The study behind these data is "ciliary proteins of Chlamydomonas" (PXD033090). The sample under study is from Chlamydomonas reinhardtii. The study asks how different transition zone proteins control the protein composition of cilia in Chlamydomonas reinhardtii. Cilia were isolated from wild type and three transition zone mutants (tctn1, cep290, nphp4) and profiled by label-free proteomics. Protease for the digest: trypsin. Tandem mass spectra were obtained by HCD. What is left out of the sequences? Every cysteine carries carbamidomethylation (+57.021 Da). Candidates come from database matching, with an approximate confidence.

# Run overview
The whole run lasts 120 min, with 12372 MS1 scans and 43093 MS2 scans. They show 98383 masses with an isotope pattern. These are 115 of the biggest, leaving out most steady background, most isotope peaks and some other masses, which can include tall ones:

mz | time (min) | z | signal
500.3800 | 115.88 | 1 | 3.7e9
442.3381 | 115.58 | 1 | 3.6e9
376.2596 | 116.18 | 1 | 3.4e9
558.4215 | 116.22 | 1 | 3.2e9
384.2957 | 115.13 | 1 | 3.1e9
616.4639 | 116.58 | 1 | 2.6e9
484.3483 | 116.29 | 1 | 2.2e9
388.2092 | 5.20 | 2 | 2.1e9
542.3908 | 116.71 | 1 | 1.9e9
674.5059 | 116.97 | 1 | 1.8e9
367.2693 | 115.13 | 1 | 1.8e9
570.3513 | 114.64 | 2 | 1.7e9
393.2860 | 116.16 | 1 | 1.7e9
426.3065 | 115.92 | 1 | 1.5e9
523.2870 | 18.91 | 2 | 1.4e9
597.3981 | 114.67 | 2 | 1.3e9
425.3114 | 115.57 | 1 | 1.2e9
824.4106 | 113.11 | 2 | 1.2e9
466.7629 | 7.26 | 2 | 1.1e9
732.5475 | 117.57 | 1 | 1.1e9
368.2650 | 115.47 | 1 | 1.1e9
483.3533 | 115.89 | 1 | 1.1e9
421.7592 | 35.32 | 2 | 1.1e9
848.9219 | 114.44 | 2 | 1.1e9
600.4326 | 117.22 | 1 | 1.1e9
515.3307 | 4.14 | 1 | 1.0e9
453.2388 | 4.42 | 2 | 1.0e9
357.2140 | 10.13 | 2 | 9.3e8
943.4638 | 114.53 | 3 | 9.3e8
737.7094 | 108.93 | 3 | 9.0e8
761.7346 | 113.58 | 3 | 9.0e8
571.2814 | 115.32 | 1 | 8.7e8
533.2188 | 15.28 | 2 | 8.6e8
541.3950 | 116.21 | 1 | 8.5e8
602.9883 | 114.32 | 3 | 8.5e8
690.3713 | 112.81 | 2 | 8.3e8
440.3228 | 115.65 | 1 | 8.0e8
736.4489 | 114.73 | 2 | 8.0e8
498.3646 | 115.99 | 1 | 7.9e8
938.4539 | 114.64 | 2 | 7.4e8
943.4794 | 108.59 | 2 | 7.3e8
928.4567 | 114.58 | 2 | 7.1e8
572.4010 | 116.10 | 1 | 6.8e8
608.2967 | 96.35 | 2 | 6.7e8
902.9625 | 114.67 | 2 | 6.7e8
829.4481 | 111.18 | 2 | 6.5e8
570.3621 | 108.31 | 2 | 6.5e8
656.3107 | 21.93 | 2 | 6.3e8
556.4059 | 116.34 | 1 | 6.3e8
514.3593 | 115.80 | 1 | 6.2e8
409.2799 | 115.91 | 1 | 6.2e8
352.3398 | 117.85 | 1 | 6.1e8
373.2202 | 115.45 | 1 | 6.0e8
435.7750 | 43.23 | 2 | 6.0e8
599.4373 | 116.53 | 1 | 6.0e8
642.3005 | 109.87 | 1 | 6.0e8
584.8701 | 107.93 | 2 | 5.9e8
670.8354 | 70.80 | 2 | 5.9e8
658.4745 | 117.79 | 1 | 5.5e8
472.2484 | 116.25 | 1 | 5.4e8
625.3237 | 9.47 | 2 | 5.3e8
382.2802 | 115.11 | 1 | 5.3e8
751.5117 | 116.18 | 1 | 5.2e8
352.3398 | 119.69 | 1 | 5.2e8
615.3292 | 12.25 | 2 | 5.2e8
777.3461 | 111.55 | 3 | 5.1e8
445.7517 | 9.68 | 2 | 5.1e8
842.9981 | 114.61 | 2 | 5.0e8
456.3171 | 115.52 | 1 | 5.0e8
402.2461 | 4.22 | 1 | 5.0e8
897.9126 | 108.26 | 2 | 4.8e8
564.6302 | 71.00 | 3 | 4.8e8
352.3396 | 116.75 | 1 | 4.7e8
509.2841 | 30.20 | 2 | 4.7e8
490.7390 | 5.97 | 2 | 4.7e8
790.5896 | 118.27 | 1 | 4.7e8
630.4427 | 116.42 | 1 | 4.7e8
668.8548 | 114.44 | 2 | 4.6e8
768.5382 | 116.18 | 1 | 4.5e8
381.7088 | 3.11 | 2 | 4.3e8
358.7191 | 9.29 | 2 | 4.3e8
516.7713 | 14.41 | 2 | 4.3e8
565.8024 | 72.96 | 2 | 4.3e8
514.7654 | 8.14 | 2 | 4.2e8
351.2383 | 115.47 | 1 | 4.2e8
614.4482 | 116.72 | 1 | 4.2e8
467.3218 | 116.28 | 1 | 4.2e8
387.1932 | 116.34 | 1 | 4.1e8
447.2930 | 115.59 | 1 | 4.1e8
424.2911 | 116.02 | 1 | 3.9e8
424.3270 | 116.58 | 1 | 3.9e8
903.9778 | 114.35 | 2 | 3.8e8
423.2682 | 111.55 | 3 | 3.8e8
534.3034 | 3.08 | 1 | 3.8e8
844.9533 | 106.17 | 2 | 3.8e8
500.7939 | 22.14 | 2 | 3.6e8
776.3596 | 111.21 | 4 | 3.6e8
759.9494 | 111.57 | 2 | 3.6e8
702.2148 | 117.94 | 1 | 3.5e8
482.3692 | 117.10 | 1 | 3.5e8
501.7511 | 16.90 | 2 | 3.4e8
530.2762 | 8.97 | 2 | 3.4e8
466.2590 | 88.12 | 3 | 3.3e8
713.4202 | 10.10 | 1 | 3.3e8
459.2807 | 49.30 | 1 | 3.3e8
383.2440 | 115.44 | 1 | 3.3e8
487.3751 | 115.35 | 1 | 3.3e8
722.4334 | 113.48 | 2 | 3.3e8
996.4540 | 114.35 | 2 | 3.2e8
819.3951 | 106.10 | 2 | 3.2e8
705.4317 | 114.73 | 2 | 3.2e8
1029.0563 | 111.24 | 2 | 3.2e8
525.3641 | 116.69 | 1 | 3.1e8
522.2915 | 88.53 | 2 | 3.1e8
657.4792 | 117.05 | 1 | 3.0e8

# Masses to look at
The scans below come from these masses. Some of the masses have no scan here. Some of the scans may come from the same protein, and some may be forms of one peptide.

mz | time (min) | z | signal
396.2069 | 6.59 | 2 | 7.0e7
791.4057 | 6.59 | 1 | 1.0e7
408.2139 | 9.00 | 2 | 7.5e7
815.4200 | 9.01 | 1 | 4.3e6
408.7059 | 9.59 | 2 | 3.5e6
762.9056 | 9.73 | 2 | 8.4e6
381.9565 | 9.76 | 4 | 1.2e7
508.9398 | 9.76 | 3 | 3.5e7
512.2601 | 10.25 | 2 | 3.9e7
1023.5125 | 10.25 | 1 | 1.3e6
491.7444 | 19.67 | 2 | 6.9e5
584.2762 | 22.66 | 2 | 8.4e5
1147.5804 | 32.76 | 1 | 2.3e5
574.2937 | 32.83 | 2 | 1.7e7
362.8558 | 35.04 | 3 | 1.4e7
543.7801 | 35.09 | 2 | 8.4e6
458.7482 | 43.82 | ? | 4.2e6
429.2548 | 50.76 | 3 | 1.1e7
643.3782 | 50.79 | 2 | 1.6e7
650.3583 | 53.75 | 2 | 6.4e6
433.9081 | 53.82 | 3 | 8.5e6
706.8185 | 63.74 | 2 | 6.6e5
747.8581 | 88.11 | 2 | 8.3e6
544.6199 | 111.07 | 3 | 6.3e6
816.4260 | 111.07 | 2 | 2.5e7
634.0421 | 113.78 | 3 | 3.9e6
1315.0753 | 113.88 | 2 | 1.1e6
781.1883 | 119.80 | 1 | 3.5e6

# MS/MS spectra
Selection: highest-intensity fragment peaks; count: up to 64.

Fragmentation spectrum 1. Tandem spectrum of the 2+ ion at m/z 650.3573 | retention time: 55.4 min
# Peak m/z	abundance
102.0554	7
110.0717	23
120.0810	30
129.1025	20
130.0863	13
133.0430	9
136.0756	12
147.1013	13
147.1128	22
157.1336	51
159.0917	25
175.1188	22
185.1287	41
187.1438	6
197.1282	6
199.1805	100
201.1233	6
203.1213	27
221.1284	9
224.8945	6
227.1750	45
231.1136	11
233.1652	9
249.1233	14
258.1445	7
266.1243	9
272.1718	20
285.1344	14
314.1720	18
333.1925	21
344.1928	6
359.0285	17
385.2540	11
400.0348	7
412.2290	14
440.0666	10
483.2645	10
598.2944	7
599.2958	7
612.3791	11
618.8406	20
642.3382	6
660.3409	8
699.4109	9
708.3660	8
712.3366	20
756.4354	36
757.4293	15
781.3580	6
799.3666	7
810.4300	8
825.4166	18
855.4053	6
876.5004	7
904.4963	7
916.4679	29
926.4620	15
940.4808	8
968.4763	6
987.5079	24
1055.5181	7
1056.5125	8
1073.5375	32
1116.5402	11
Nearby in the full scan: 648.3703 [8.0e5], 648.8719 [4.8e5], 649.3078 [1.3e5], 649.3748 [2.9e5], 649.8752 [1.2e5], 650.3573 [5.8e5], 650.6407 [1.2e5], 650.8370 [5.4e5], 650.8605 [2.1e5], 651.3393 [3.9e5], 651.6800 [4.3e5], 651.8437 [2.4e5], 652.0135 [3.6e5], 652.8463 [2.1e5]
Best match: IIFTINDAHQK - 0.99
Protein: Cilia- and flagella-associated protein 52 (CFAP52, A8ILK1)
Assigned peaks:
199.1805  a2
227.1750  b2
1073.5375  y9
120.0810  F immonium
110.0717  H immonium
147.1128  y1
129.1025  y1-H2O
712.3366  y6
825.4166  y7
926.4620  y8
412.2290  y3
130.0863  y1-NH3
483.2645  y4
1056.5125  y9-NH3
258.1445  y2-NH3
598.2944  y5
1055.5181  y9-H2O
Likely interfering peptide: ALEACGSGAVLPR, charge 2, m/z 650.84; its peaks: y1 175.1188, b2 185.1287, y2 272.1718, b3 314.1720, y3 385.2540, y6 612.3791, y7 699.4109, y8 756.4354, y9 916.4679, y10 987.5079, y11 1116.5402

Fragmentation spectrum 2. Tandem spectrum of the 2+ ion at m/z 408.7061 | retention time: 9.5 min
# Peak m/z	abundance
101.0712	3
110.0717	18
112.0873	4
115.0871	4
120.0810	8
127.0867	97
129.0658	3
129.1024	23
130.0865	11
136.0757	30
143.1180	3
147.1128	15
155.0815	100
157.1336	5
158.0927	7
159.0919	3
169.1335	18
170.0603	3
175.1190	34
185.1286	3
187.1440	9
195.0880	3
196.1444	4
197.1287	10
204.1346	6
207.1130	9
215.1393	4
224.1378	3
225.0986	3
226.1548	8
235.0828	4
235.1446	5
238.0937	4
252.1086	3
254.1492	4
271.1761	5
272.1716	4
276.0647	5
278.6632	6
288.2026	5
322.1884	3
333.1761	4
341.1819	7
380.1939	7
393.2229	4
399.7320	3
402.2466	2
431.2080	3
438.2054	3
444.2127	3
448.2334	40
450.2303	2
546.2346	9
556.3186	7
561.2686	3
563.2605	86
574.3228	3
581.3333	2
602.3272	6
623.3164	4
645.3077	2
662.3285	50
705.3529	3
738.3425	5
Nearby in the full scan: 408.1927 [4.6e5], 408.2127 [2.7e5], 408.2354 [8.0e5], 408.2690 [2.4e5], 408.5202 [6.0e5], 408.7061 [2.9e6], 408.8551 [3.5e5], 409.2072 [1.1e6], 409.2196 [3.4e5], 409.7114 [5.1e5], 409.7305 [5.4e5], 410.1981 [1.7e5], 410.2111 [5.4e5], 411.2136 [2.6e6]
Best match: GPVN[Deamidated]CIR - 0.99
Protein: Cilia- and flagella-associated protein 52 (CFAP52, A8ILK1)
Assigned peaks:
155.0815  b2
127.0867  a2
563.2605  y4
662.3285  y5
448.2334  y3
175.1190  y1
169.1335  int PV-CO
197.1287  int PV
546.2346  y4-NH3
226.1548  a3
158.0927  y1-NH3
380.1939  y6++
276.0647  int N[Deamidated]C
271.1761  y2-NH3
288.2026  y2
254.1492  b3
112.0873  R-NH3 immonium
431.2080  y3-NH3
645.3077  y5-NH3

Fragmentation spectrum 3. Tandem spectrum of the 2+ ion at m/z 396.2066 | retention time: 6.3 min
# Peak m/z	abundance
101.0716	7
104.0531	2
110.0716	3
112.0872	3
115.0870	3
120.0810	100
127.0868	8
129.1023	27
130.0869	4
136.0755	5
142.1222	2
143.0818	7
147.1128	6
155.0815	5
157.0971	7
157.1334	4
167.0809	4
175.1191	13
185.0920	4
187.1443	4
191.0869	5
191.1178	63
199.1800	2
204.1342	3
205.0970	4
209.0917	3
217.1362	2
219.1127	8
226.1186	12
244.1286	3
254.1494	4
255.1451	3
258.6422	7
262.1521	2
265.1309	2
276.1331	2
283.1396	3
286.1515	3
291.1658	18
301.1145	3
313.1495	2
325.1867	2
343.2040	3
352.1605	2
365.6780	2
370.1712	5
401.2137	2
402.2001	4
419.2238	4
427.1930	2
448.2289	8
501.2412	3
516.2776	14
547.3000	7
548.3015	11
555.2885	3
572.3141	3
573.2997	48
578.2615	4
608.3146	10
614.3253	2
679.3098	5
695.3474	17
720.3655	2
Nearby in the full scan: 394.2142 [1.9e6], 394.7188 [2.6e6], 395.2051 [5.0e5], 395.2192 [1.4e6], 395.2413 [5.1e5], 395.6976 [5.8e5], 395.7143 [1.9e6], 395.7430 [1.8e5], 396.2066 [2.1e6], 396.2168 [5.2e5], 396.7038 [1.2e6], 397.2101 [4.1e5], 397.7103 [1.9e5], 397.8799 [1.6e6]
Best match: AFGPQSGK - 0.99
Protein: Cilia- and flagella-associated protein 52 (CFAP52, A8ILK1)
Assigned peaks:
120.0810  F immonium
191.1178  a2
573.2997  y6
129.1023  y1-H2O
291.1658  y3
516.2776  y5
226.1186  int PQ
219.1127  b2
127.0868  int GP-CO
101.0716  Q immonium
258.6422  y5++
147.1128  y1
155.0815  int GP
370.1712  int GPQS
402.2001  y4-NH3
130.0869  y1-NH3
419.2238  y4
205.0970  int FG
283.1396  int GPQ
555.2885  y6-H2O
501.2412  b5
204.1342  y2
276.1331  b3
720.3655  y7
401.2137  y4-H2O
313.1495  int PQS

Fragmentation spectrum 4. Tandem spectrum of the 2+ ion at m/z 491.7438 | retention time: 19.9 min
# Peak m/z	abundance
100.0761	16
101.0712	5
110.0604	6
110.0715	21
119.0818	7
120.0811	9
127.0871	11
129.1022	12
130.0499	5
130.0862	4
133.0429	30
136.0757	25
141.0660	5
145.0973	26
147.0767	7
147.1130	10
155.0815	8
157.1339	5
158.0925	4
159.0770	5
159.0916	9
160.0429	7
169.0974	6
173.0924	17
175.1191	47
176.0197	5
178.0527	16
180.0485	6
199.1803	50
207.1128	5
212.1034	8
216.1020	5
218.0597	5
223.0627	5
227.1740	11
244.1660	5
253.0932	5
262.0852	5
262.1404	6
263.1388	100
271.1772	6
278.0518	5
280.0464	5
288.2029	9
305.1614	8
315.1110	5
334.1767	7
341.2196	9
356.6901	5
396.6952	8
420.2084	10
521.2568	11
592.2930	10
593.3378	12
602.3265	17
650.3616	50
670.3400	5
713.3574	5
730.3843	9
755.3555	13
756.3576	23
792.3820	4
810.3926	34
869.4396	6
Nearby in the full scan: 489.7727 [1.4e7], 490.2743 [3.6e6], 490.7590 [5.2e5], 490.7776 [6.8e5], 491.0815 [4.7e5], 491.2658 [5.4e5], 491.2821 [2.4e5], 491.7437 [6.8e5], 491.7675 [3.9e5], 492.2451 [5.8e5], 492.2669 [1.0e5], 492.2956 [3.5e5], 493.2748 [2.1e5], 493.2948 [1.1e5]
Best match: ATCGTGFIR - 0.99
Protein: Cilia- and flagella-associated protein 52 (CFAP52, A8ILK1)
Assigned peaks:
650.3616  y6
175.1191  y1
810.3926  y7
133.0429  C(cam) immonium
145.0973  a2
173.0924  b2
593.3378  y5
120.0811  F immonium
288.2029  y2
155.0815  b2-H2O
396.6952  y7-H2O++
271.1772  y2-NH3
315.1110  b3-H2O
158.0925  y1-NH3
792.3820  y7-H2O

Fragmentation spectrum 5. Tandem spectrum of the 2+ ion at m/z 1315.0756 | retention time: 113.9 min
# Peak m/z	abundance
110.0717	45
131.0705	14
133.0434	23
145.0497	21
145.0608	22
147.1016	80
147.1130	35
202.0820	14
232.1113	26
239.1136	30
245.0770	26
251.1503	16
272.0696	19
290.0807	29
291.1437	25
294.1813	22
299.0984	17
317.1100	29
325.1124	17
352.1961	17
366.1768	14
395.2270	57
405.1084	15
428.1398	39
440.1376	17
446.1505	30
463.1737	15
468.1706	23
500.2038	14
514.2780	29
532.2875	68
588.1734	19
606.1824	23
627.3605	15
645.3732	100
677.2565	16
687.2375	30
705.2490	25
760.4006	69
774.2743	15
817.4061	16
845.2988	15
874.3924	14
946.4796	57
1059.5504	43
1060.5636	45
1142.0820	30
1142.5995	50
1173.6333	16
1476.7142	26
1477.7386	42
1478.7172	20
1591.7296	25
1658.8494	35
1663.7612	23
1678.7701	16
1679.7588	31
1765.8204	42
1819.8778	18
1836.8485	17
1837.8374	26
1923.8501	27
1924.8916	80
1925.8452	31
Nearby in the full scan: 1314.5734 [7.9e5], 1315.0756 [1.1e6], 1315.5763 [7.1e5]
Best match: GSGDECVSASSDGSCILWDLHTFK selected as M+1 - 0.99
Protein: Cilia- and flagella-associated protein 52 (CFAP52, A8ILK1)
Assigned peaks:
645.3732  y5
760.4006  y6
532.2875  y4
946.4796  y7
395.2270  y3
110.0717  H immonium
1059.5504  y8
1765.8204  y15
428.1398  b5-H2O
147.1130  y1
239.1136  int HT
446.1505  b5
687.2375  b7-H2O
514.2780  y4-H2O
290.0807  int EC
317.1100  b4
1476.7142  y12
1837.8374  y16 13C
245.0770  int DE
705.2490  b7
133.0434  C(cam) immonium
606.1824  b6
145.0608  b2
294.1813  y2
588.1734  b6-H2O
272.0696  int EC-H2O
1836.8485  y16
352.1961  int LHT
299.0984  b4-H2O
251.1503  int LH
677.2565  a7
1678.7701  y14
774.2743  b8-H2O
627.3605  y5-H2O
845.2988  b9-H2O
405.1084  int DEC
366.1768  int DLH
202.0820  b3

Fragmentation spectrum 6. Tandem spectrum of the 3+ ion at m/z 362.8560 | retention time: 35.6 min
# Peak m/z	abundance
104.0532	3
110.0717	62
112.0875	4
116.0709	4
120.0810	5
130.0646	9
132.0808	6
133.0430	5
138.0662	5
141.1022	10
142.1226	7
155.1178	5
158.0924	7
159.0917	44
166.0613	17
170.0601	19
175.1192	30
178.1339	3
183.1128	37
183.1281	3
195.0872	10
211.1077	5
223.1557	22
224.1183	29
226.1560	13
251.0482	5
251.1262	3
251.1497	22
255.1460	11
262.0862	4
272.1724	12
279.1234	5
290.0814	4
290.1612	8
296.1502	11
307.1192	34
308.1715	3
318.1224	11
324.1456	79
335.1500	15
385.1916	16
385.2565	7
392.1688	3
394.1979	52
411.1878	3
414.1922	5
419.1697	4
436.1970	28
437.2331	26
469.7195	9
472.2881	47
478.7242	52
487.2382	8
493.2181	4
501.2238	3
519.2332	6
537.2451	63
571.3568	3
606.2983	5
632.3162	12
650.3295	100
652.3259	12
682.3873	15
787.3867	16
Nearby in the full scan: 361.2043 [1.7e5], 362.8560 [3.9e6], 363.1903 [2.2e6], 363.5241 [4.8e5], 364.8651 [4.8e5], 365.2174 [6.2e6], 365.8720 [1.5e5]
Best match: LWHLTTCR - 0.99
Protein: Cilia- and flagella-associated protein 52 (CFAP52, A8ILK1)
Assigned peaks:
650.3295  y5
324.1456  int WH
537.2451  y4
110.0717  H immonium
478.7242  y7-NH3++
394.1979  y6++
159.0917  W immonium
175.1192  y1
436.1970  y3
437.2331  b3
251.1497  int HL
223.1557  int HL-CO
787.3867  y6
385.1916  y6-H2O++
335.1500  y2
272.1724  a2
632.3162  y5-H2O
296.1502  int WH-CO
318.1224  y2-NH3
487.2382  y7++
158.0924  y1-NH3
519.2332  y4-H2O
133.0430  C(cam) immonium
419.1697  y3-NH3
112.0875  R-NH3 immonium
262.0862  int TC

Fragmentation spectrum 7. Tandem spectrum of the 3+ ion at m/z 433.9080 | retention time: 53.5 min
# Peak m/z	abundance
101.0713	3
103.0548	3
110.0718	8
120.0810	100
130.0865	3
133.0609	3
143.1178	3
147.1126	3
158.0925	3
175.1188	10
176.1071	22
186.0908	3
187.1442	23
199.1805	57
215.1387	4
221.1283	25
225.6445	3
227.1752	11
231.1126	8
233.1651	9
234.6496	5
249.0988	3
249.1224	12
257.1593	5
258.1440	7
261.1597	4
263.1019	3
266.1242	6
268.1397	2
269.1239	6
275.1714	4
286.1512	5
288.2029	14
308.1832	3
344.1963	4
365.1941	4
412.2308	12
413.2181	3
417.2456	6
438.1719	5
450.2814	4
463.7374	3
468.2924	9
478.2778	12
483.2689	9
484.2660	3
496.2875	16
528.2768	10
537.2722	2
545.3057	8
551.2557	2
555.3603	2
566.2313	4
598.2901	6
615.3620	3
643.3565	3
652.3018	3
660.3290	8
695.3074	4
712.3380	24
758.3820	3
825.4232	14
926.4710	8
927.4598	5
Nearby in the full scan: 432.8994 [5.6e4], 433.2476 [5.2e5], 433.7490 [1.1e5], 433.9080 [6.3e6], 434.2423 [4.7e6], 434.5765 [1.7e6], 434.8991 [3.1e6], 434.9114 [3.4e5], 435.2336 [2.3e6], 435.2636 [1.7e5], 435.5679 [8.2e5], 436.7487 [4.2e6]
Same neutral mass as scan 1, in a different charge state, but 2 min earlier. The peaks in common include that scan's b2, y1, y3, y4, y5, y6, y7 and y8.
Best match: IIFTINDAHQK - 0.99
Protein: Cilia- and flagella-associated protein 52 (CFAP52, A8ILK1)
Assigned peaks:
120.0810  F immonium
199.1805  a2
221.1283  int FT-CO
712.3380  y6
187.1442  int TI-CO
825.4232  y7
249.1224  int FT
412.2308  y3
227.1752  b2
483.2689  y4
233.1651  int IF-CO
231.1126  int FT-H2O
110.0718  H immonium
926.4710  y8
258.1440  y2-NH3
598.2901  y5
266.1242  int HQ
438.1719  int NDAH
257.1593  y2-H2O
275.1714  y2
695.3074  y6-NH3
261.1597  int IF
215.1387  int TI
413.2181  y7++
130.0865  y1-NH3
101.0713  Q immonium
147.1126  y1
463.7374  y8++
537.2722  y9++

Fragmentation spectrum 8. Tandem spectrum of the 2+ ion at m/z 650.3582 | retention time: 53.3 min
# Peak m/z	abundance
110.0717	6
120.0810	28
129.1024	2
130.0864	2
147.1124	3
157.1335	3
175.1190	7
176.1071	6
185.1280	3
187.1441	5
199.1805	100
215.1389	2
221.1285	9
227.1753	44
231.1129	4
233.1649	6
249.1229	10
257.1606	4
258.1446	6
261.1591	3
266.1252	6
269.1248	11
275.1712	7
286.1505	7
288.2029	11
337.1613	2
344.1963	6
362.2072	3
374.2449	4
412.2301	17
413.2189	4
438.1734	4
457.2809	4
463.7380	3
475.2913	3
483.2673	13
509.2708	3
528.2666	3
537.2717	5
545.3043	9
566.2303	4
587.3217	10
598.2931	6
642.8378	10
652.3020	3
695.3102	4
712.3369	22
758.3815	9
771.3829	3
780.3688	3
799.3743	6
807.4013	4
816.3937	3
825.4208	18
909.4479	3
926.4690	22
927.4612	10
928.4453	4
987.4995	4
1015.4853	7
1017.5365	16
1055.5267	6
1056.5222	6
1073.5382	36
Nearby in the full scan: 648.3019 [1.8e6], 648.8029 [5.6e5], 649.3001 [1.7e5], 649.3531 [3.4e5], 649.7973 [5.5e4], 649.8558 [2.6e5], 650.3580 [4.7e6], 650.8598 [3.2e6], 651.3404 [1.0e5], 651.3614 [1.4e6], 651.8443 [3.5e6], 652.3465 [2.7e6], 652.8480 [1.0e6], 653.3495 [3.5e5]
Same neutral mass as scan 7, at another charge and at about the same time. Recurring here: scan 7's y4, y5, y6, y7, y7++, y8, y8++ and y9++.
Best match: IIFTINDAHQK - 0.99
Protein: Cilia- and flagella-associated protein 52 (CFAP52, A8ILK1)
Assigned peaks:
199.1805  a2
227.1753  b2
1073.5382  y9
120.0810  F immonium
926.4690  y8
712.3369  y6
825.4208  y7
412.2301  y3
483.2673  y4
249.1229  int FT
221.1285  int FT-CO
275.1712  y2
344.1963  int IFT-H2O
110.0717  H immonium
258.1446  y2-NH3
1056.5222  y9-H2O 13C
233.1649  int IF-CO
266.1252  int HQ
598.2931  y5
1055.5267  y9-H2O
537.2717  y9++
187.1441  int TI-CO
231.1129  int FT-H2O
457.2809  b4-H2O
695.3102  y6-NH3
257.1606  y2-H2O
413.2189  y7++
374.2449  b3
438.1734  int NDAH
909.4479  y8-NH3
147.1124  y1
528.2666  y9-H2O++
362.2072  int IFT
463.7380  y8++
475.2913  b4
261.1591  int IF
130.0864  y1-NH3
337.1613  int AHQ
129.1024  y1-H2O
215.1389  int TI

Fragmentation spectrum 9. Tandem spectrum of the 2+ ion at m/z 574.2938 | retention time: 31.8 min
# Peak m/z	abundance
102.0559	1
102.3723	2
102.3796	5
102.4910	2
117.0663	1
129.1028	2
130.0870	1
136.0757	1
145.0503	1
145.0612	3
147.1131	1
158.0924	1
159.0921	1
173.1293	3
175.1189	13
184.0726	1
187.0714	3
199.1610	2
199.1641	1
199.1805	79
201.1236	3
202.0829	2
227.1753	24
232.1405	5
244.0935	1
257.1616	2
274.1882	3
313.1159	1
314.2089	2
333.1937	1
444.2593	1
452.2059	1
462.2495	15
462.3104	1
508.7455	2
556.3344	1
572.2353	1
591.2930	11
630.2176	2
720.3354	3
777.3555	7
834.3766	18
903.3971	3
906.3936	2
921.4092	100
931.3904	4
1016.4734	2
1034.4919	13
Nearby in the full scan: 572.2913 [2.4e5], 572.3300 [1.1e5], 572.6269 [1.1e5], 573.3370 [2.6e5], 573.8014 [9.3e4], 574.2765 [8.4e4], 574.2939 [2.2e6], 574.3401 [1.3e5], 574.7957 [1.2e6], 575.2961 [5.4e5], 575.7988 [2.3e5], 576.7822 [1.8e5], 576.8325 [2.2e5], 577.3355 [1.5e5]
Best match: ILSGGEEGMVR - 0.99
Protein: Cilia- and flagella-associated protein 52 (CFAP52, A8ILK1)
Assigned peaks:
921.4092  y9
199.1805  a2
227.1753  b2
834.3766  y8
462.2495  y4
1034.4919  y10
175.1189  y1
591.2930  y5
777.3555  y7
720.3354  y6
187.0714  int GE
173.1293  int LS-CO
903.3971  y9-H2O
201.1236  int LS
274.1882  y2
145.0612  int SG
257.1616  y2-NH3
314.2089  b3
508.7455  y10-H2O++
1016.4734  y10-H2O
202.0829  int SGG
117.0663  int SG-CO
102.0559  E immonium
244.0935  int GGE
158.0924  y1-NH3
184.0726  int SGG-H2O
452.2059  y9-H2O++

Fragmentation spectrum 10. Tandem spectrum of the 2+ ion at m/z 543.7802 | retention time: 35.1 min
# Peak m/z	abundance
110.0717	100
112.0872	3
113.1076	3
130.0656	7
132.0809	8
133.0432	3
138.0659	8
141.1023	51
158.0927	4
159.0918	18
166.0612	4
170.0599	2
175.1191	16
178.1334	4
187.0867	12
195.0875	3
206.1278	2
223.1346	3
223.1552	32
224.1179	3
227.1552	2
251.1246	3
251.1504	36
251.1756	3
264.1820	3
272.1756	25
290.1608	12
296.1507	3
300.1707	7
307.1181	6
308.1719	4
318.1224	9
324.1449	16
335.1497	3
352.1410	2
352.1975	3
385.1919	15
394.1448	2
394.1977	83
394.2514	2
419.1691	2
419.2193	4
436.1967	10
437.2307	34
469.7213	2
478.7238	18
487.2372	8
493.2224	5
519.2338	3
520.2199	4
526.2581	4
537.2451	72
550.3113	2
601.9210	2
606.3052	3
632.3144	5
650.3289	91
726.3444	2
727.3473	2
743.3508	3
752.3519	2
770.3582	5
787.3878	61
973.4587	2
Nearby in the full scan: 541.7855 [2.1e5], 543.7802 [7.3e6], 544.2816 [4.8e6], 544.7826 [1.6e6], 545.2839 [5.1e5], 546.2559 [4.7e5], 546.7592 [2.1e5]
The same neutral mass as scan 6, in a different charge state and at about the same time. The peaks in common include scan 6's y1, y2, y3, y4, y5, y6, y6++ and y7++.
Best match: LWHLTTCR - 0.99
Protein: Cilia- and flagella-associated protein 52 (CFAP52, A8ILK1)
Assigned peaks:
110.0717  H immonium
650.3289  y5
394.1977  y6++
537.2451  y4
787.3878  y6
251.1504  int HL
437.2307  b3
223.1552  int HL-CO
272.1756  a2
478.7238  y7-NH3++
159.0918  W immonium
175.1191  y1
324.1449  int WH
385.1919  y6-H2O++
436.1967  y3
318.1224  y2-NH3
487.2372  y7++
300.1707  b2
632.3144  y5-H2O
770.3582  y6-NH3
419.2193  b3-H2O
158.0927  y1-NH3
520.2199  y4-NH3
519.2338  y4-H2O
352.1975  int HLT
112.0872  R-NH3 immonium
335.1497  y2
296.1507  int WH-CO
133.0432  C(cam) immonium
419.1691  y3-NH3
550.3113  b4
973.4587  y7

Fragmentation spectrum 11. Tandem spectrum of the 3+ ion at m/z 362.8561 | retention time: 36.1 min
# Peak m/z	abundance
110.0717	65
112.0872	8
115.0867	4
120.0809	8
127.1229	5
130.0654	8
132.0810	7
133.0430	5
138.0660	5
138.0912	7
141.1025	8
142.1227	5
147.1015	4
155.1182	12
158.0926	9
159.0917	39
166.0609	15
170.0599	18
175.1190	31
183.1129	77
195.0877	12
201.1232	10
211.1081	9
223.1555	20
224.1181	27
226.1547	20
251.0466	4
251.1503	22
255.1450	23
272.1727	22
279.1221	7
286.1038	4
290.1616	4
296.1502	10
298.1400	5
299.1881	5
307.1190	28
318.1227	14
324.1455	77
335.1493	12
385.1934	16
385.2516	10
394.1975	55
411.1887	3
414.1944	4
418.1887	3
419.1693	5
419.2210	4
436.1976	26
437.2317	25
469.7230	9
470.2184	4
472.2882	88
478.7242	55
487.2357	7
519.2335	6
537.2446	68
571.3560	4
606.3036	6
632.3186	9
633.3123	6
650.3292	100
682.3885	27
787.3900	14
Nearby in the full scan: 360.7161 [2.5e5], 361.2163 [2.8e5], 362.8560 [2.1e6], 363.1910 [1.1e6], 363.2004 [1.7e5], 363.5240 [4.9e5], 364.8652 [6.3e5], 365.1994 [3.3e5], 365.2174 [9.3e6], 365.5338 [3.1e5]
Same precursor as scan 6. Shared peaks include scan 6's y1, y2, y3, y4, y5, y6, y6++ and y7++.
Best match: LWHLTTCR - 0.99
Protein: Cilia- and flagella-associated protein 52 (CFAP52, A8ILK1)
Assigned peaks:
650.3292  y5
324.1455  int WH
537.2446  y4
110.0717  H immonium
478.7242  y7-NH3++
394.1975  y6++
159.0917  W immonium
175.1190  y1
436.1976  y3
437.2317  b3
251.1503  int HL
272.1727  a2
223.1555  int HL-CO
385.1934  y6-H2O++
787.3900  y6
318.1227  y2-NH3
335.1493  y2
296.1502  int WH-CO
158.0926  y1-NH3
632.3186  y5-H2O
112.0872  R-NH3 immonium
487.2357  y7++
519.2335  y4-H2O
133.0430  C(cam) immonium
419.1693  y3-NH3
419.2210  b3-H2O
418.1887  y3-H2O

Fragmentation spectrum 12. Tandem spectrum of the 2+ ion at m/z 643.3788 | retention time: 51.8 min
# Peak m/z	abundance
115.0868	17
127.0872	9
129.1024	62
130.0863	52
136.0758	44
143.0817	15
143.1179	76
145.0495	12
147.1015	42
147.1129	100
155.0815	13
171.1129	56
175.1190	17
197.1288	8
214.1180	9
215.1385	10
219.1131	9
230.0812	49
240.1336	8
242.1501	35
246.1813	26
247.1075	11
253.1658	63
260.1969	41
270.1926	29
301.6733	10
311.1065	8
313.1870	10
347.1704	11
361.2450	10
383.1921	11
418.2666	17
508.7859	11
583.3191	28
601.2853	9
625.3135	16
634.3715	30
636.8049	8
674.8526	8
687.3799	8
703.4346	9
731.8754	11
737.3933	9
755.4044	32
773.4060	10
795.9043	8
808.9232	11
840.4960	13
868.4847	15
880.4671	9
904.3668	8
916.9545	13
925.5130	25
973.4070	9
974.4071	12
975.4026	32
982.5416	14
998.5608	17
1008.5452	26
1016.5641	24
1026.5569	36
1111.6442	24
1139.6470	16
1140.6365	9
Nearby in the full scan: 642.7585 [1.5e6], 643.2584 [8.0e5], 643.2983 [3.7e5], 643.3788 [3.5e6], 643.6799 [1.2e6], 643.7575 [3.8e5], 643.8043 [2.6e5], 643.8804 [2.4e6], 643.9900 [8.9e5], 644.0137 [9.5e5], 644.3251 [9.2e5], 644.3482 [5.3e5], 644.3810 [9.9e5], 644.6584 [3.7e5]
Best match: LRPTDATLGTLK - 0.99
Protein: Cilia- and flagella-associated protein 52 (CFAP52, A8ILK1)
Assigned peaks:
147.1129  y1
143.1179  int LG-CO
253.1658  b2-NH3
129.1024  y1-H2O
171.1129  int LG
130.0863  y1-NH3
260.1969  y2
1026.5569  b10
755.4044  b7
634.3715  precursor-H2O++
270.1926  b2
583.3191  b5
1008.5452  b10-H2O
925.5130  b9
1016.5641  y10
1111.6442  a11
418.2666  y4
998.5608  y10-H2O
1139.6470  b11
868.4847  b8
840.4960  a8
508.7859  y10++
361.2450  y3
215.1385  int TL
737.3933  b7-H2O
703.4346  y7
197.1288  int TL-H2O

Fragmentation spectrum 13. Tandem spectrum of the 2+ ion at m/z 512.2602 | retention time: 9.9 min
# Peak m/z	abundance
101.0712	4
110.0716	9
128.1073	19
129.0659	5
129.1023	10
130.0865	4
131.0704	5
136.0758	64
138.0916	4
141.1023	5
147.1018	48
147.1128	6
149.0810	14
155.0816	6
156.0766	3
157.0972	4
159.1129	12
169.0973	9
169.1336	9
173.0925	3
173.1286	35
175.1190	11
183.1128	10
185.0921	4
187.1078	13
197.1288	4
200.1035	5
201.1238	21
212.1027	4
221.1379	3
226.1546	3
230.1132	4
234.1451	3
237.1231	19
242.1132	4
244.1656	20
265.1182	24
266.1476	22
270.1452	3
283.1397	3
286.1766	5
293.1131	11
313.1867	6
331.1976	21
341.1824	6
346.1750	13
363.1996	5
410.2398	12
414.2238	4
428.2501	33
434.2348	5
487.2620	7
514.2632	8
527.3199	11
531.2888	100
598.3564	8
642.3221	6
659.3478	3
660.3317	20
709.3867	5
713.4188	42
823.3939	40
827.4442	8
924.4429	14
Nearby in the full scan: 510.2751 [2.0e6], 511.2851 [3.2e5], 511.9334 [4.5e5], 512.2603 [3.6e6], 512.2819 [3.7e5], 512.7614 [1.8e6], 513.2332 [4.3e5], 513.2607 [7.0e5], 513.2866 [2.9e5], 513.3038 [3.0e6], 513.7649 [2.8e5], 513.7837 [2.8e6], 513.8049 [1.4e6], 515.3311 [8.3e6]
Best match: VTYEPATSR - 0.99
Protein: a variant or close relative of Cilia- and flagella-associated protein 52 (CFAP52, A8ILK1)
Assigned peaks:
531.2888  y5
136.0758  Y immonium
823.3939  y7
173.1286  a2
265.1182  int TY
266.1476  y5++
201.1238  b2
660.3317  y6
237.1231  int TY-CO
924.4429  y8
346.1750  b3-H2O
293.1131  int YE
175.1190  y1
183.1128  b2-H2O
169.0973  int PA
514.2632  y5-NH3
642.3221  y6-H2O
155.0816  int AT-H2O
434.2348  y4
141.1023  int PA-CO
363.1996  y3
173.0925  int AT
270.1452  int PAT

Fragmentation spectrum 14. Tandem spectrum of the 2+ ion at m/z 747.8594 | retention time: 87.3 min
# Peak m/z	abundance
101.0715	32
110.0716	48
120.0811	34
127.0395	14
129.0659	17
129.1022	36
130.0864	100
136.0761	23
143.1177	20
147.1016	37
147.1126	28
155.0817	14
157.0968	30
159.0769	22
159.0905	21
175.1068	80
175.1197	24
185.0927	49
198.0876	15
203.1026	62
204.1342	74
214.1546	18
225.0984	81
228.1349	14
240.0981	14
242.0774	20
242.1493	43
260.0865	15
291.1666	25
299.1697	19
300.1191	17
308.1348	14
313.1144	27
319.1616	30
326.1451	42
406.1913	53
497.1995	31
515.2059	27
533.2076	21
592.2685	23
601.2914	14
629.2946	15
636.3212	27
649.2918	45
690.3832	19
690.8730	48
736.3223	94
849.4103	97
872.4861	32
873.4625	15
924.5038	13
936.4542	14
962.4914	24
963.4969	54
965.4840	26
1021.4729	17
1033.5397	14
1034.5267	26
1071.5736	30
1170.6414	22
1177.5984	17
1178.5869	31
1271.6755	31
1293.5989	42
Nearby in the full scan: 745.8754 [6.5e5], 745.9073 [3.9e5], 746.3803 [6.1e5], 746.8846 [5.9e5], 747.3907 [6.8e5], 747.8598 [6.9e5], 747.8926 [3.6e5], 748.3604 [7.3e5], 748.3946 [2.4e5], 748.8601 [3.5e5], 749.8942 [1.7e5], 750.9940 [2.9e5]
Best match: TTDGSAILSGWSDGK - 0.99
Protein: Cilia- and flagella-associated protein 52 (CFAP52, A8ILK1)
Assigned peaks:
130.0864  y1-NH3
849.4103  y8
736.3223  y7
175.1068  a2
204.1342  y2
203.1026  b2
406.1913  y4
185.0927  b2-H2O
649.2918  y6
129.1022  y1-H2O
319.1616  y3
147.1126  y1
515.2059  b6-H2O
962.4914  y9
592.2685  y5
159.0769  int SA
159.0905  W immonium
242.0774  int DGS-H2O
1177.5984  y12
300.1191  b3-H2O
260.0865  int DGS
1033.5397  y10

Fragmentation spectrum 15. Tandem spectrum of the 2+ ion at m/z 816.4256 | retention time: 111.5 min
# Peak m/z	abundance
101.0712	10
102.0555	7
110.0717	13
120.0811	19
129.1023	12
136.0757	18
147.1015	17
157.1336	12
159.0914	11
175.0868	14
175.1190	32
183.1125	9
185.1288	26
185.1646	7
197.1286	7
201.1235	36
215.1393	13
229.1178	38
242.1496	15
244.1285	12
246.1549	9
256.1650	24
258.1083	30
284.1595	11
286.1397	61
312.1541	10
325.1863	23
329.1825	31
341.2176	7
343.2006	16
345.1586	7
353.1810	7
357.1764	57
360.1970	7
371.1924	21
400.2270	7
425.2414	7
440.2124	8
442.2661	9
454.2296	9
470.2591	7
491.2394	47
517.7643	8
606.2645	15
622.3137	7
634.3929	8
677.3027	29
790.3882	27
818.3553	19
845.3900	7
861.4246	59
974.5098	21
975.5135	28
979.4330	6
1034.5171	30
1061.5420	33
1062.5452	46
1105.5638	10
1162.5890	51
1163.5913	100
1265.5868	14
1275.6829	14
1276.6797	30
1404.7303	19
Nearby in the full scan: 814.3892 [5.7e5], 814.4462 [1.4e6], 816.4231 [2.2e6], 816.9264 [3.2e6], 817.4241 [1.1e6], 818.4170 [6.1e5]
Best match: VEGAITSIALADMNAR - 0.99
Protein: Cilia- and flagella-associated protein 52 (CFAP52, A8ILK1)
Assigned peaks:
286.1397  b3
861.4246  y8
357.1764  b4
1162.5890  y11
491.2394  y4
229.1178  b2
201.1235  a2
1061.5420  y10
175.1190  y1
329.1825  a4
258.1083  int EGA
677.3027  y6
790.3882  y7
185.1288  int AI
256.1650  int ALA
974.5098  y9
371.1924  int EGAI
343.2006  int GAIT
606.2645  y5
242.1496  int GAI
1275.6829  y12
215.1393  int IT
157.1336  int AI-CO
246.1549  y2
442.2661  a5
470.2591  b5
197.1286  int IT-H2O
102.0555  E immonium
360.1970  y3

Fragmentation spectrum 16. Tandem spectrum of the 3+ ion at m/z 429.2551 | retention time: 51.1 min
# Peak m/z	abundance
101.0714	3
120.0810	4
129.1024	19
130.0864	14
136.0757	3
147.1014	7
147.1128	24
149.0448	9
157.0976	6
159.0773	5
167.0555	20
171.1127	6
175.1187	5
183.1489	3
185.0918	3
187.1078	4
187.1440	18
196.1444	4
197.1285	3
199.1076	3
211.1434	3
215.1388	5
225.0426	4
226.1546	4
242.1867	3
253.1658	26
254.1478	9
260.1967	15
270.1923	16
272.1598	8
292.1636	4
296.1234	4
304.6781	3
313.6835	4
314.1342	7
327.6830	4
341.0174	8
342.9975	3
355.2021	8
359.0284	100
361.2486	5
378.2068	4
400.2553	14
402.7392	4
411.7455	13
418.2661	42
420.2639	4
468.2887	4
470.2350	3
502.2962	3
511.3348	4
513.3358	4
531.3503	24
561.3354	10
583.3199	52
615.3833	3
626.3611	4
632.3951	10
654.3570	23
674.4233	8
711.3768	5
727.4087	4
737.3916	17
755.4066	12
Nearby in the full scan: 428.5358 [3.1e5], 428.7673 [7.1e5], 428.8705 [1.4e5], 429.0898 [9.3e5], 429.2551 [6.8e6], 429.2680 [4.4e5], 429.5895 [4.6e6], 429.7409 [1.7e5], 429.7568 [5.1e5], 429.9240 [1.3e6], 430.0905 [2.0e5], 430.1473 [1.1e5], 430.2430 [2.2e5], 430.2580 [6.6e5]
The same neutral mass as scan 12, at another charge. Shared peaks include that scan's b2, b5, b7, y1, y2, y3 and y4.
Best match: LRPTDATLGTLK - 0.99
Protein: Cilia- and flagella-associated protein 52 (CFAP52, A8ILK1)
Assigned peaks:
583.3199  b5
418.2661  y4
253.1658  b2-NH3
147.1128  y1
531.3503  y5
654.3570  b6
129.1024  y1-H2O
187.1440  int TL-CO
737.3916  b7-H2O
270.1923  b2
260.1967  y2
400.2553  y4-H2O
130.0864  y1-NH3
755.4066  b7
632.3951  y6
254.1478  int TLG-H2O
272.1598  int TLG
314.1342  int PTD
171.1127  int LG
175.1187  b3-H2O++
361.2486  y3
215.1388  int TL
159.0773  int GT
292.1636  b5++
727.4087  a7
378.2068  b7++
626.3611  a6
327.6830  b6++
513.3358  y5-H2O
296.1234  int PTD-H2O
468.2887  b4
197.1285  int TL-H2O
470.2350  int RPTD
242.1867  y2-H2O
199.1076  int PT

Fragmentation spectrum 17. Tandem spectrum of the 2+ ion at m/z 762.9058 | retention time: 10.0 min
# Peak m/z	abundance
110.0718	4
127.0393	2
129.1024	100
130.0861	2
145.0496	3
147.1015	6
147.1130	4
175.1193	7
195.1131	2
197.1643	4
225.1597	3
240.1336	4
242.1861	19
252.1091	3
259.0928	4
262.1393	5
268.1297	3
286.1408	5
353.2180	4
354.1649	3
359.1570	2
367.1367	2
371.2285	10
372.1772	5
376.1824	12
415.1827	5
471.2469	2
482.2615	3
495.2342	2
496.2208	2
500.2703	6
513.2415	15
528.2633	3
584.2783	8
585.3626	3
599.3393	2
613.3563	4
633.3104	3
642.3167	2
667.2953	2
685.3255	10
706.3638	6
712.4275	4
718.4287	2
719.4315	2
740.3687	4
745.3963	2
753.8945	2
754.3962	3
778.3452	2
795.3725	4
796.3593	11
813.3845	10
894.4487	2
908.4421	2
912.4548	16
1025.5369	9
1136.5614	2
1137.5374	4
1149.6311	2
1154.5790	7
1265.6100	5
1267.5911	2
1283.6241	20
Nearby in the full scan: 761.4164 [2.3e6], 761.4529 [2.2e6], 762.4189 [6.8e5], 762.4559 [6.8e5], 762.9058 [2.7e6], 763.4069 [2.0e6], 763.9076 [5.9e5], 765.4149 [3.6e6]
Best match: LKEELVQTAHNDK - 0.99
Protein: Cilia- and flagella-associated protein 52 (CFAP52, A8ILK1)
Assigned peaks:
129.1024  y1-H2O
1283.6241  y11
242.1861  b2
912.4548  y8
513.2415  y4
376.1824  y3
796.3593  y7-NH3
685.3255  y6
371.2285  b3
813.3845  y7
1025.5369  y9
584.2783  y5
1154.5790  y10
500.2703  b4
706.3638  y12++
372.1772  int EEL
262.1393  y2
1265.6100  y11-H2O
712.4275  b6
110.0718  H immonium
613.3563  b5
147.1130  y1
259.0928  int EE
795.3725  y7-H2O
353.2180  b3-H2O
633.3104  y11-H2O++
754.3962  precursor-NH3++
225.1597  b2-NH3
482.2615  b4-H2O
354.1649  int EEL-H2O
252.1091  int HN
585.3626  a5
894.4487  y8-H2O
642.3167  y11++
367.1367  int HND
495.2342  y4-H2O
359.1570  y3-NH3
1136.5614  y10-H2O
130.0861  y1-NH3
471.2469  int EELV
753.8945  precursor-H2O++
1149.6311  b10

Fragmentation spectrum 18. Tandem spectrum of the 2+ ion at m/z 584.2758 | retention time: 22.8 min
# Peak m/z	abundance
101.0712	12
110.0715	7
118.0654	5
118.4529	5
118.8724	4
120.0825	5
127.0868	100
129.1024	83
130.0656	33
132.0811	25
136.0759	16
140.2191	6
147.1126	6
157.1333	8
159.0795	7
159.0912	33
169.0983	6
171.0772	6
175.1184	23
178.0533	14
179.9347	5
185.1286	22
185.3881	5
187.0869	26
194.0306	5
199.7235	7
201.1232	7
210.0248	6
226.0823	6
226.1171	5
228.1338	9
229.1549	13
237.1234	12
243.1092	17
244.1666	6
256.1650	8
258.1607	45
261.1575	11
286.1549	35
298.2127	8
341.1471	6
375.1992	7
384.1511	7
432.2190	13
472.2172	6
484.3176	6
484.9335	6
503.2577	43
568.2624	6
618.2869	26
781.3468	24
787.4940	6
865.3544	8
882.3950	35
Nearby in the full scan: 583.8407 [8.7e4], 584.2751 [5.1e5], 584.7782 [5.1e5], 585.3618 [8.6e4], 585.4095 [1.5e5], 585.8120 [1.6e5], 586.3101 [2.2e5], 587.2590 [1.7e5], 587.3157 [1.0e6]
Best match: VWTYDAGNNK - 0.99
Protein: Cilia- and flagella-associated protein 52 (CFAP52, A8ILK1)
Assigned peaks:
129.1024  y1-H2O
258.1607  a2
503.2577  y5
286.1549  b2
882.3950  y8
159.0912  W immonium
618.2869  y6
781.3468  y7
243.1092  int AGN
136.0759  Y immonium
432.2190  y4
261.1575  y2
375.1992  y3
147.1126  y1

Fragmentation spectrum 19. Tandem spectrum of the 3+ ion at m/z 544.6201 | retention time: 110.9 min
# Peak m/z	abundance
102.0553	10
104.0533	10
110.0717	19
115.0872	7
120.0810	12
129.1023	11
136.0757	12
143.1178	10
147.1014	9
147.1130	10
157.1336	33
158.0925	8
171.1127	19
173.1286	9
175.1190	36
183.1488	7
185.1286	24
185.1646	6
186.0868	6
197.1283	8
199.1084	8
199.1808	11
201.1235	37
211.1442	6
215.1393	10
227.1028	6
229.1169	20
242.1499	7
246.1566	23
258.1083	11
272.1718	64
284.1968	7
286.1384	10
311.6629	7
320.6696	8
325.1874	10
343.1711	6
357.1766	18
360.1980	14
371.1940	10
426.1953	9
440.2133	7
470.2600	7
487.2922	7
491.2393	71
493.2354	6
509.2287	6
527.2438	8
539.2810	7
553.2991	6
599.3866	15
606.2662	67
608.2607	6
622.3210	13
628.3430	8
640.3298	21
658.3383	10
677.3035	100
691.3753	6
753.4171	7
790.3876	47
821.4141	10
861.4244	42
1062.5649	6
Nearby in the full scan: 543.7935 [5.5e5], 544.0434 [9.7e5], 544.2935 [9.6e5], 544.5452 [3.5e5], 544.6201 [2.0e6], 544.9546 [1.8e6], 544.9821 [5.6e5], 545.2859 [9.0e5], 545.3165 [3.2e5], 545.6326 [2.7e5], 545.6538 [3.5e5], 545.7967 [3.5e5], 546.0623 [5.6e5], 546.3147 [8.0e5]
Same neutral mass as scan 15, in a different charge state. The peaks in common include that scan's y1, y2, y3, y4, y5, y6, y7 and y8.
Best match: VEGAITSIALADMNAR - 0.99
Protein: Cilia- and flagella-associated protein 52 (CFAP52, A8ILK1)
Assigned peaks:
677.3035  y6
491.2393  y4
606.2662  y5
790.3876  y7
861.4244  y8
201.1235  a2
175.1190  y1
157.1336  int AI-CO
185.1286  int AI
246.1566  y2
640.3298  b7-H2O
229.1169  b2
357.1766  b4
360.1980  y3
258.1083  int EGA
104.0533  M immonium
215.1393  int IT
658.3383  b7
102.0553  E immonium
286.1384  b3
371.1940  int EGAI
197.1283  int IT-H2O
158.0925  y1-NH3
470.2600  b5
242.1499  int GAI
753.4171  b8-H2O
343.1711  y3-NH3
553.2991  b6-H2O
186.0868  int NA

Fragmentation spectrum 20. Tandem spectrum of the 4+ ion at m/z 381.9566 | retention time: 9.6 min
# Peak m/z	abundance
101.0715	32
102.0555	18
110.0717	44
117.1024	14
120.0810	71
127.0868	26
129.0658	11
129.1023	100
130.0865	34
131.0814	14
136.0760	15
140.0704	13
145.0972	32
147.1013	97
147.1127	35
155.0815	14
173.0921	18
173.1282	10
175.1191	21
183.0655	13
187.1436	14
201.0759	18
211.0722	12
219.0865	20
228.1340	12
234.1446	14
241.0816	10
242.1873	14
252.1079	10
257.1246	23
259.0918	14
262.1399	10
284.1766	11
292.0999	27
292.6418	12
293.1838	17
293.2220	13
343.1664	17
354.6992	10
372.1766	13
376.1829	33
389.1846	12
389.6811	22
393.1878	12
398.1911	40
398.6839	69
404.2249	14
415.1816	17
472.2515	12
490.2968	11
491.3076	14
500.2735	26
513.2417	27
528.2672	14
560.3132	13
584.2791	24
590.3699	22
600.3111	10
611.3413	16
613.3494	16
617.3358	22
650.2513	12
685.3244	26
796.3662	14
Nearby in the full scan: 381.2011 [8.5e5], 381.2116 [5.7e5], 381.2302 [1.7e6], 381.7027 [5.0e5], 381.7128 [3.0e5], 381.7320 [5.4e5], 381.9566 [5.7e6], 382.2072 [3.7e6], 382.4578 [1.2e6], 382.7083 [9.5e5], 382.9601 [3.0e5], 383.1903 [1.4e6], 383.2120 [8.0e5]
The same neutral mass as scan 17, at another charge and at about the same time. The peaks in common include scan 17's b4, b5, y1, y2, y3, y4, y5 and y6.
Best match: LKEELVQTAHNDK - 0.99
Protein: Cilia- and flagella-associated protein 52 (CFAP52, A8ILK1)
Assigned peaks:
129.1023  y1-H2O
398.6839  y7-NH3++
110.0717  H immonium
398.1911  y7-H2O++
147.1127  y1
130.0865  y1-NH3
376.1829  y3
101.0715  Q immonium
513.2417  y4
685.3244  y6
500.2735  b4
584.2791  y5
257.1246  y4++
102.0555  E immonium
343.1664  y6++
613.3494  b5
242.1873  b2
796.3662  y7-NH3
372.1766  int EEL
292.6418  y5++
262.1399  y2

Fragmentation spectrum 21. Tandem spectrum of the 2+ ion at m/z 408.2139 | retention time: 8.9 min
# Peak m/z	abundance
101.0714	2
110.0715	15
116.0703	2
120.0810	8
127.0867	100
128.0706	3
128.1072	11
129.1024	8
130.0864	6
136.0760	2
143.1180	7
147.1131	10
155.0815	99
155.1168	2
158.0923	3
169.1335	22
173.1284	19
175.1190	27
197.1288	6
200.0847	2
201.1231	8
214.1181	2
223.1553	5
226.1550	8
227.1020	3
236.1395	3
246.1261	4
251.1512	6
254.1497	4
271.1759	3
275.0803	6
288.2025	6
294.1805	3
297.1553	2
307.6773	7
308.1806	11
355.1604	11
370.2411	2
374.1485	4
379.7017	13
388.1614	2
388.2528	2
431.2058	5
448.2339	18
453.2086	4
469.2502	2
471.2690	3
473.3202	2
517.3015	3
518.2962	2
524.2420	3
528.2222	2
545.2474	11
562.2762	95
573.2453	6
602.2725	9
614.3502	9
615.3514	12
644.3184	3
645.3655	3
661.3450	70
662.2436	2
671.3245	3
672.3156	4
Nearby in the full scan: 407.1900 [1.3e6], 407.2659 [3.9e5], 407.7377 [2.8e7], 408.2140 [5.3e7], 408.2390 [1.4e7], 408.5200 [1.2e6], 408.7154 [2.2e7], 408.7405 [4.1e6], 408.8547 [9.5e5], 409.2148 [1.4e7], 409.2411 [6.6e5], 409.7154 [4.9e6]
Against scan 2, the neutral mass is about 0.98 Da lighter. Shared peaks include scan 2's b2, b3, y1, y2 and y3. Moved by the same mass, divided by the ion's charge: that scan's y4 to 562.2762, y5 to 661.3450, y6++ to 379.7017.
Best match: GPVNCIR - 0.99
Protein: Cilia- and flagella-associated protein 52 (CFAP52, A8ILK1)
Assigned peaks:
127.0867  a2
155.0815  b2
562.2762  y4
661.3450  y5
175.1190  y1
169.1335  int PV-CO
448.2339  y3
379.7017  y6++
545.2474  y4-NH3
226.1550  a3
275.0803  int NC
197.1288  int PV
288.2025  y2
431.2058  y3-NH3
374.1485  int VNC
254.1497  b3
644.3184  y5-NH3
158.0923  y1-NH3
236.1395  b3-H2O
271.1759  y2-NH3
214.1181  int VN
528.2222  b5
388.1614  int NCI

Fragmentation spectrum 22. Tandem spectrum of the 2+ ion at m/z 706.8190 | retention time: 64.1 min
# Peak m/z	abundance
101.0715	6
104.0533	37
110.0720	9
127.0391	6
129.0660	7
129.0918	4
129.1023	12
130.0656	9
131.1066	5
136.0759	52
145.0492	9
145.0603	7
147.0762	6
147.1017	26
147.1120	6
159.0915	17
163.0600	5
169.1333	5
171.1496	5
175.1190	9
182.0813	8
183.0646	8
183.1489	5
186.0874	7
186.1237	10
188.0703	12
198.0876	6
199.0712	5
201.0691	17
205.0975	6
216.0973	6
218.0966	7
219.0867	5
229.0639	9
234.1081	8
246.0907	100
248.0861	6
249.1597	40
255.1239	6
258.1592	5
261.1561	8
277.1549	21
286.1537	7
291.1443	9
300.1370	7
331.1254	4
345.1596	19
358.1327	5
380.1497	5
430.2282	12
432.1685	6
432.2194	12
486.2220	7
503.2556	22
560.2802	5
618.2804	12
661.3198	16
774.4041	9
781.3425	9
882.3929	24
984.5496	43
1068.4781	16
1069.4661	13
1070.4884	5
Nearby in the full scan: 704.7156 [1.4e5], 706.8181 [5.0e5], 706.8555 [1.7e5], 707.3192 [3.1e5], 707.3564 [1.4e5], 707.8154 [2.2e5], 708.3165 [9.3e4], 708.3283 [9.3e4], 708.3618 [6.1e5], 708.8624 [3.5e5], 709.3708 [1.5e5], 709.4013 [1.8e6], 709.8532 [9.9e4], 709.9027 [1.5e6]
Compared with scan 18, this peptide measures about 245.09 Da heavier. Recurring here: that scan's y1, y2, y4, y5, y6, y7 and y8.
Best match: MNVWTYDAGNNK - 0.99
Protein: Cilia- and flagella-associated protein 52 (CFAP52, A8ILK1)
Assigned peaks:
246.0907  b2
136.0759  Y immonium
104.0533  M immonium
882.3929  y8
503.2556  y5
345.1596  b3
159.0915  W immonium
1068.4781  y9
432.2194  y4
129.1023  y1-H2O
618.2804  y6
229.0639  b2-NH3
781.3425  y7
261.1561  y2
486.2220  y5-NH3
129.0660  int AG
218.0966  a2
286.1537  int VW
101.0715  int AG-CO
147.1120  y1
358.1327  int DAGN
258.1592  int VW-CO

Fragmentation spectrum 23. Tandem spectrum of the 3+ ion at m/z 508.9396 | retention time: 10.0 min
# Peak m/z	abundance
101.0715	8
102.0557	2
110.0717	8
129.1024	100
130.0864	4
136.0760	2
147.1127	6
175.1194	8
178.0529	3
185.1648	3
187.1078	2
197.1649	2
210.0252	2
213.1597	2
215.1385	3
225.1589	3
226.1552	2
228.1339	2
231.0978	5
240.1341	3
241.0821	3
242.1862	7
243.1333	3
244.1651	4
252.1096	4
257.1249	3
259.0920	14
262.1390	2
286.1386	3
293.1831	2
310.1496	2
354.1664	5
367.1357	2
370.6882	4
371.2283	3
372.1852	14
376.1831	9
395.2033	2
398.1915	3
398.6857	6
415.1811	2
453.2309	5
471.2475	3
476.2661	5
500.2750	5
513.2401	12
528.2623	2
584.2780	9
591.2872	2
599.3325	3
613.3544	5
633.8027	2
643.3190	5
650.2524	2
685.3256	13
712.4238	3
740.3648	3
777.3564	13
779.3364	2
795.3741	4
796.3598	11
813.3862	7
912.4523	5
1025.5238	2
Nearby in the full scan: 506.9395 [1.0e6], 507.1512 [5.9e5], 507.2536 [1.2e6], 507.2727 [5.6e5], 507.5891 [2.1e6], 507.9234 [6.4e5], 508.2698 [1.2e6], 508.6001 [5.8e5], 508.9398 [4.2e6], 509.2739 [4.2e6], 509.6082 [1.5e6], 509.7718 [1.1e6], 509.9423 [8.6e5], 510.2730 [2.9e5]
The same neutral mass as scan 17, in a different charge state and at about the same time. Recurring here: that scan's y1, y2, y3, y4, y5, y6, y7 and y8.
Best match: LKEELVQTAHNDK - 0.99
Protein: Cilia- and flagella-associated protein 52 (CFAP52, A8ILK1)
Assigned peaks:
129.1024  y1-H2O
685.3256  y6
513.2401  y4
796.3598  y7-NH3
376.1831  y3
584.2780  y5
110.0717  H immonium
101.0715  Q immonium
813.3862  y7
242.1862  b2
147.1127  y1
398.6857  y7-NH3++
500.2750  b4
613.3544  b5
912.4523  y8
130.0864  y1-NH3
795.3741  y7-H2O
398.1915  y7-H2O++
225.1589  b2-NH3
257.1249  y4++
712.4238  b6
471.2475  int EELV
371.2283  b3
262.1390  y2
102.0557  E immonium
367.1357  int HND
633.8027  y11-NH3++
310.1496  int TAH

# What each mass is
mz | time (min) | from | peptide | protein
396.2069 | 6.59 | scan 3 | AFGPQSGK | CFAP52
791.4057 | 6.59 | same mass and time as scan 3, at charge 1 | AFGPQSGK | CFAP52
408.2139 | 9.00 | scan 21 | GPVNCIR | CFAP52
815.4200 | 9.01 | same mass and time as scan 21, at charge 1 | GPVNCIR | CFAP52
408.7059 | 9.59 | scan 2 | GPVN[Deamidated]CIR | CFAP52
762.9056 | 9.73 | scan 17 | LKEELVQTAHNDK | CFAP52
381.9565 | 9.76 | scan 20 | LKEELVQTAHNDK | CFAP52
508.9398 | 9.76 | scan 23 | LKEELVQTAHNDK | CFAP52
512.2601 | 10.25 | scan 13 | VTYEPATSR | a variant or close relative of CFAP52
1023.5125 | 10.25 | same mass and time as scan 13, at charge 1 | VTYEPATSR | a variant or close relative of CFAP52
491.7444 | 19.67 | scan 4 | ATCGTGFIR | CFAP52
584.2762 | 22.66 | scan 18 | VWTYDAGNNK | CFAP52
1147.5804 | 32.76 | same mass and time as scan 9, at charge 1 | ILSGGEEGMVR | CFAP52
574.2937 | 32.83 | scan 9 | ILSGGEEGMVR | CFAP52
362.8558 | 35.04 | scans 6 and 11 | LWHLTTCR | CFAP52
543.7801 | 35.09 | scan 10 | LWHLTTCR | CFAP52
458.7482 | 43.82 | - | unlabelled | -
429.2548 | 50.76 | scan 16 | LRPTDATLGTLK | CFAP52
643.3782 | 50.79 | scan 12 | LRPTDATLGTLK | CFAP52
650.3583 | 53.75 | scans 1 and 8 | IIFTINDAHQK | CFAP52
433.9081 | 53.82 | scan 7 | IIFTINDAHQK | CFAP52
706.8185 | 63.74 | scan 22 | MNVWTYDAGNNK | CFAP52
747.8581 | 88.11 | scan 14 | TTDGSAILSGWSDGK | CFAP52
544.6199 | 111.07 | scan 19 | VEGAITSIALADMNAR | CFAP52
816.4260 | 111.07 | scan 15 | VEGAITSIALADMNAR | CFAP52
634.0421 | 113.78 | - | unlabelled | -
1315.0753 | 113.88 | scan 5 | GSGDECVSASSDGSCILWDLHTFK selected as M+1 | CFAP52
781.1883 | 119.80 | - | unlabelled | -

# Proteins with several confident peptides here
- Scans 1, 2, 3, 4, 5, 6, 7, 8, 9, 10, 11, 12, 13, 14, 15, 16, 17, 18, 19, 20, 21, 22 and 23: 14 peptides of Cilia- and flagella-associated protein 52 (CFAP52, A8ILK1) or of its close relatives.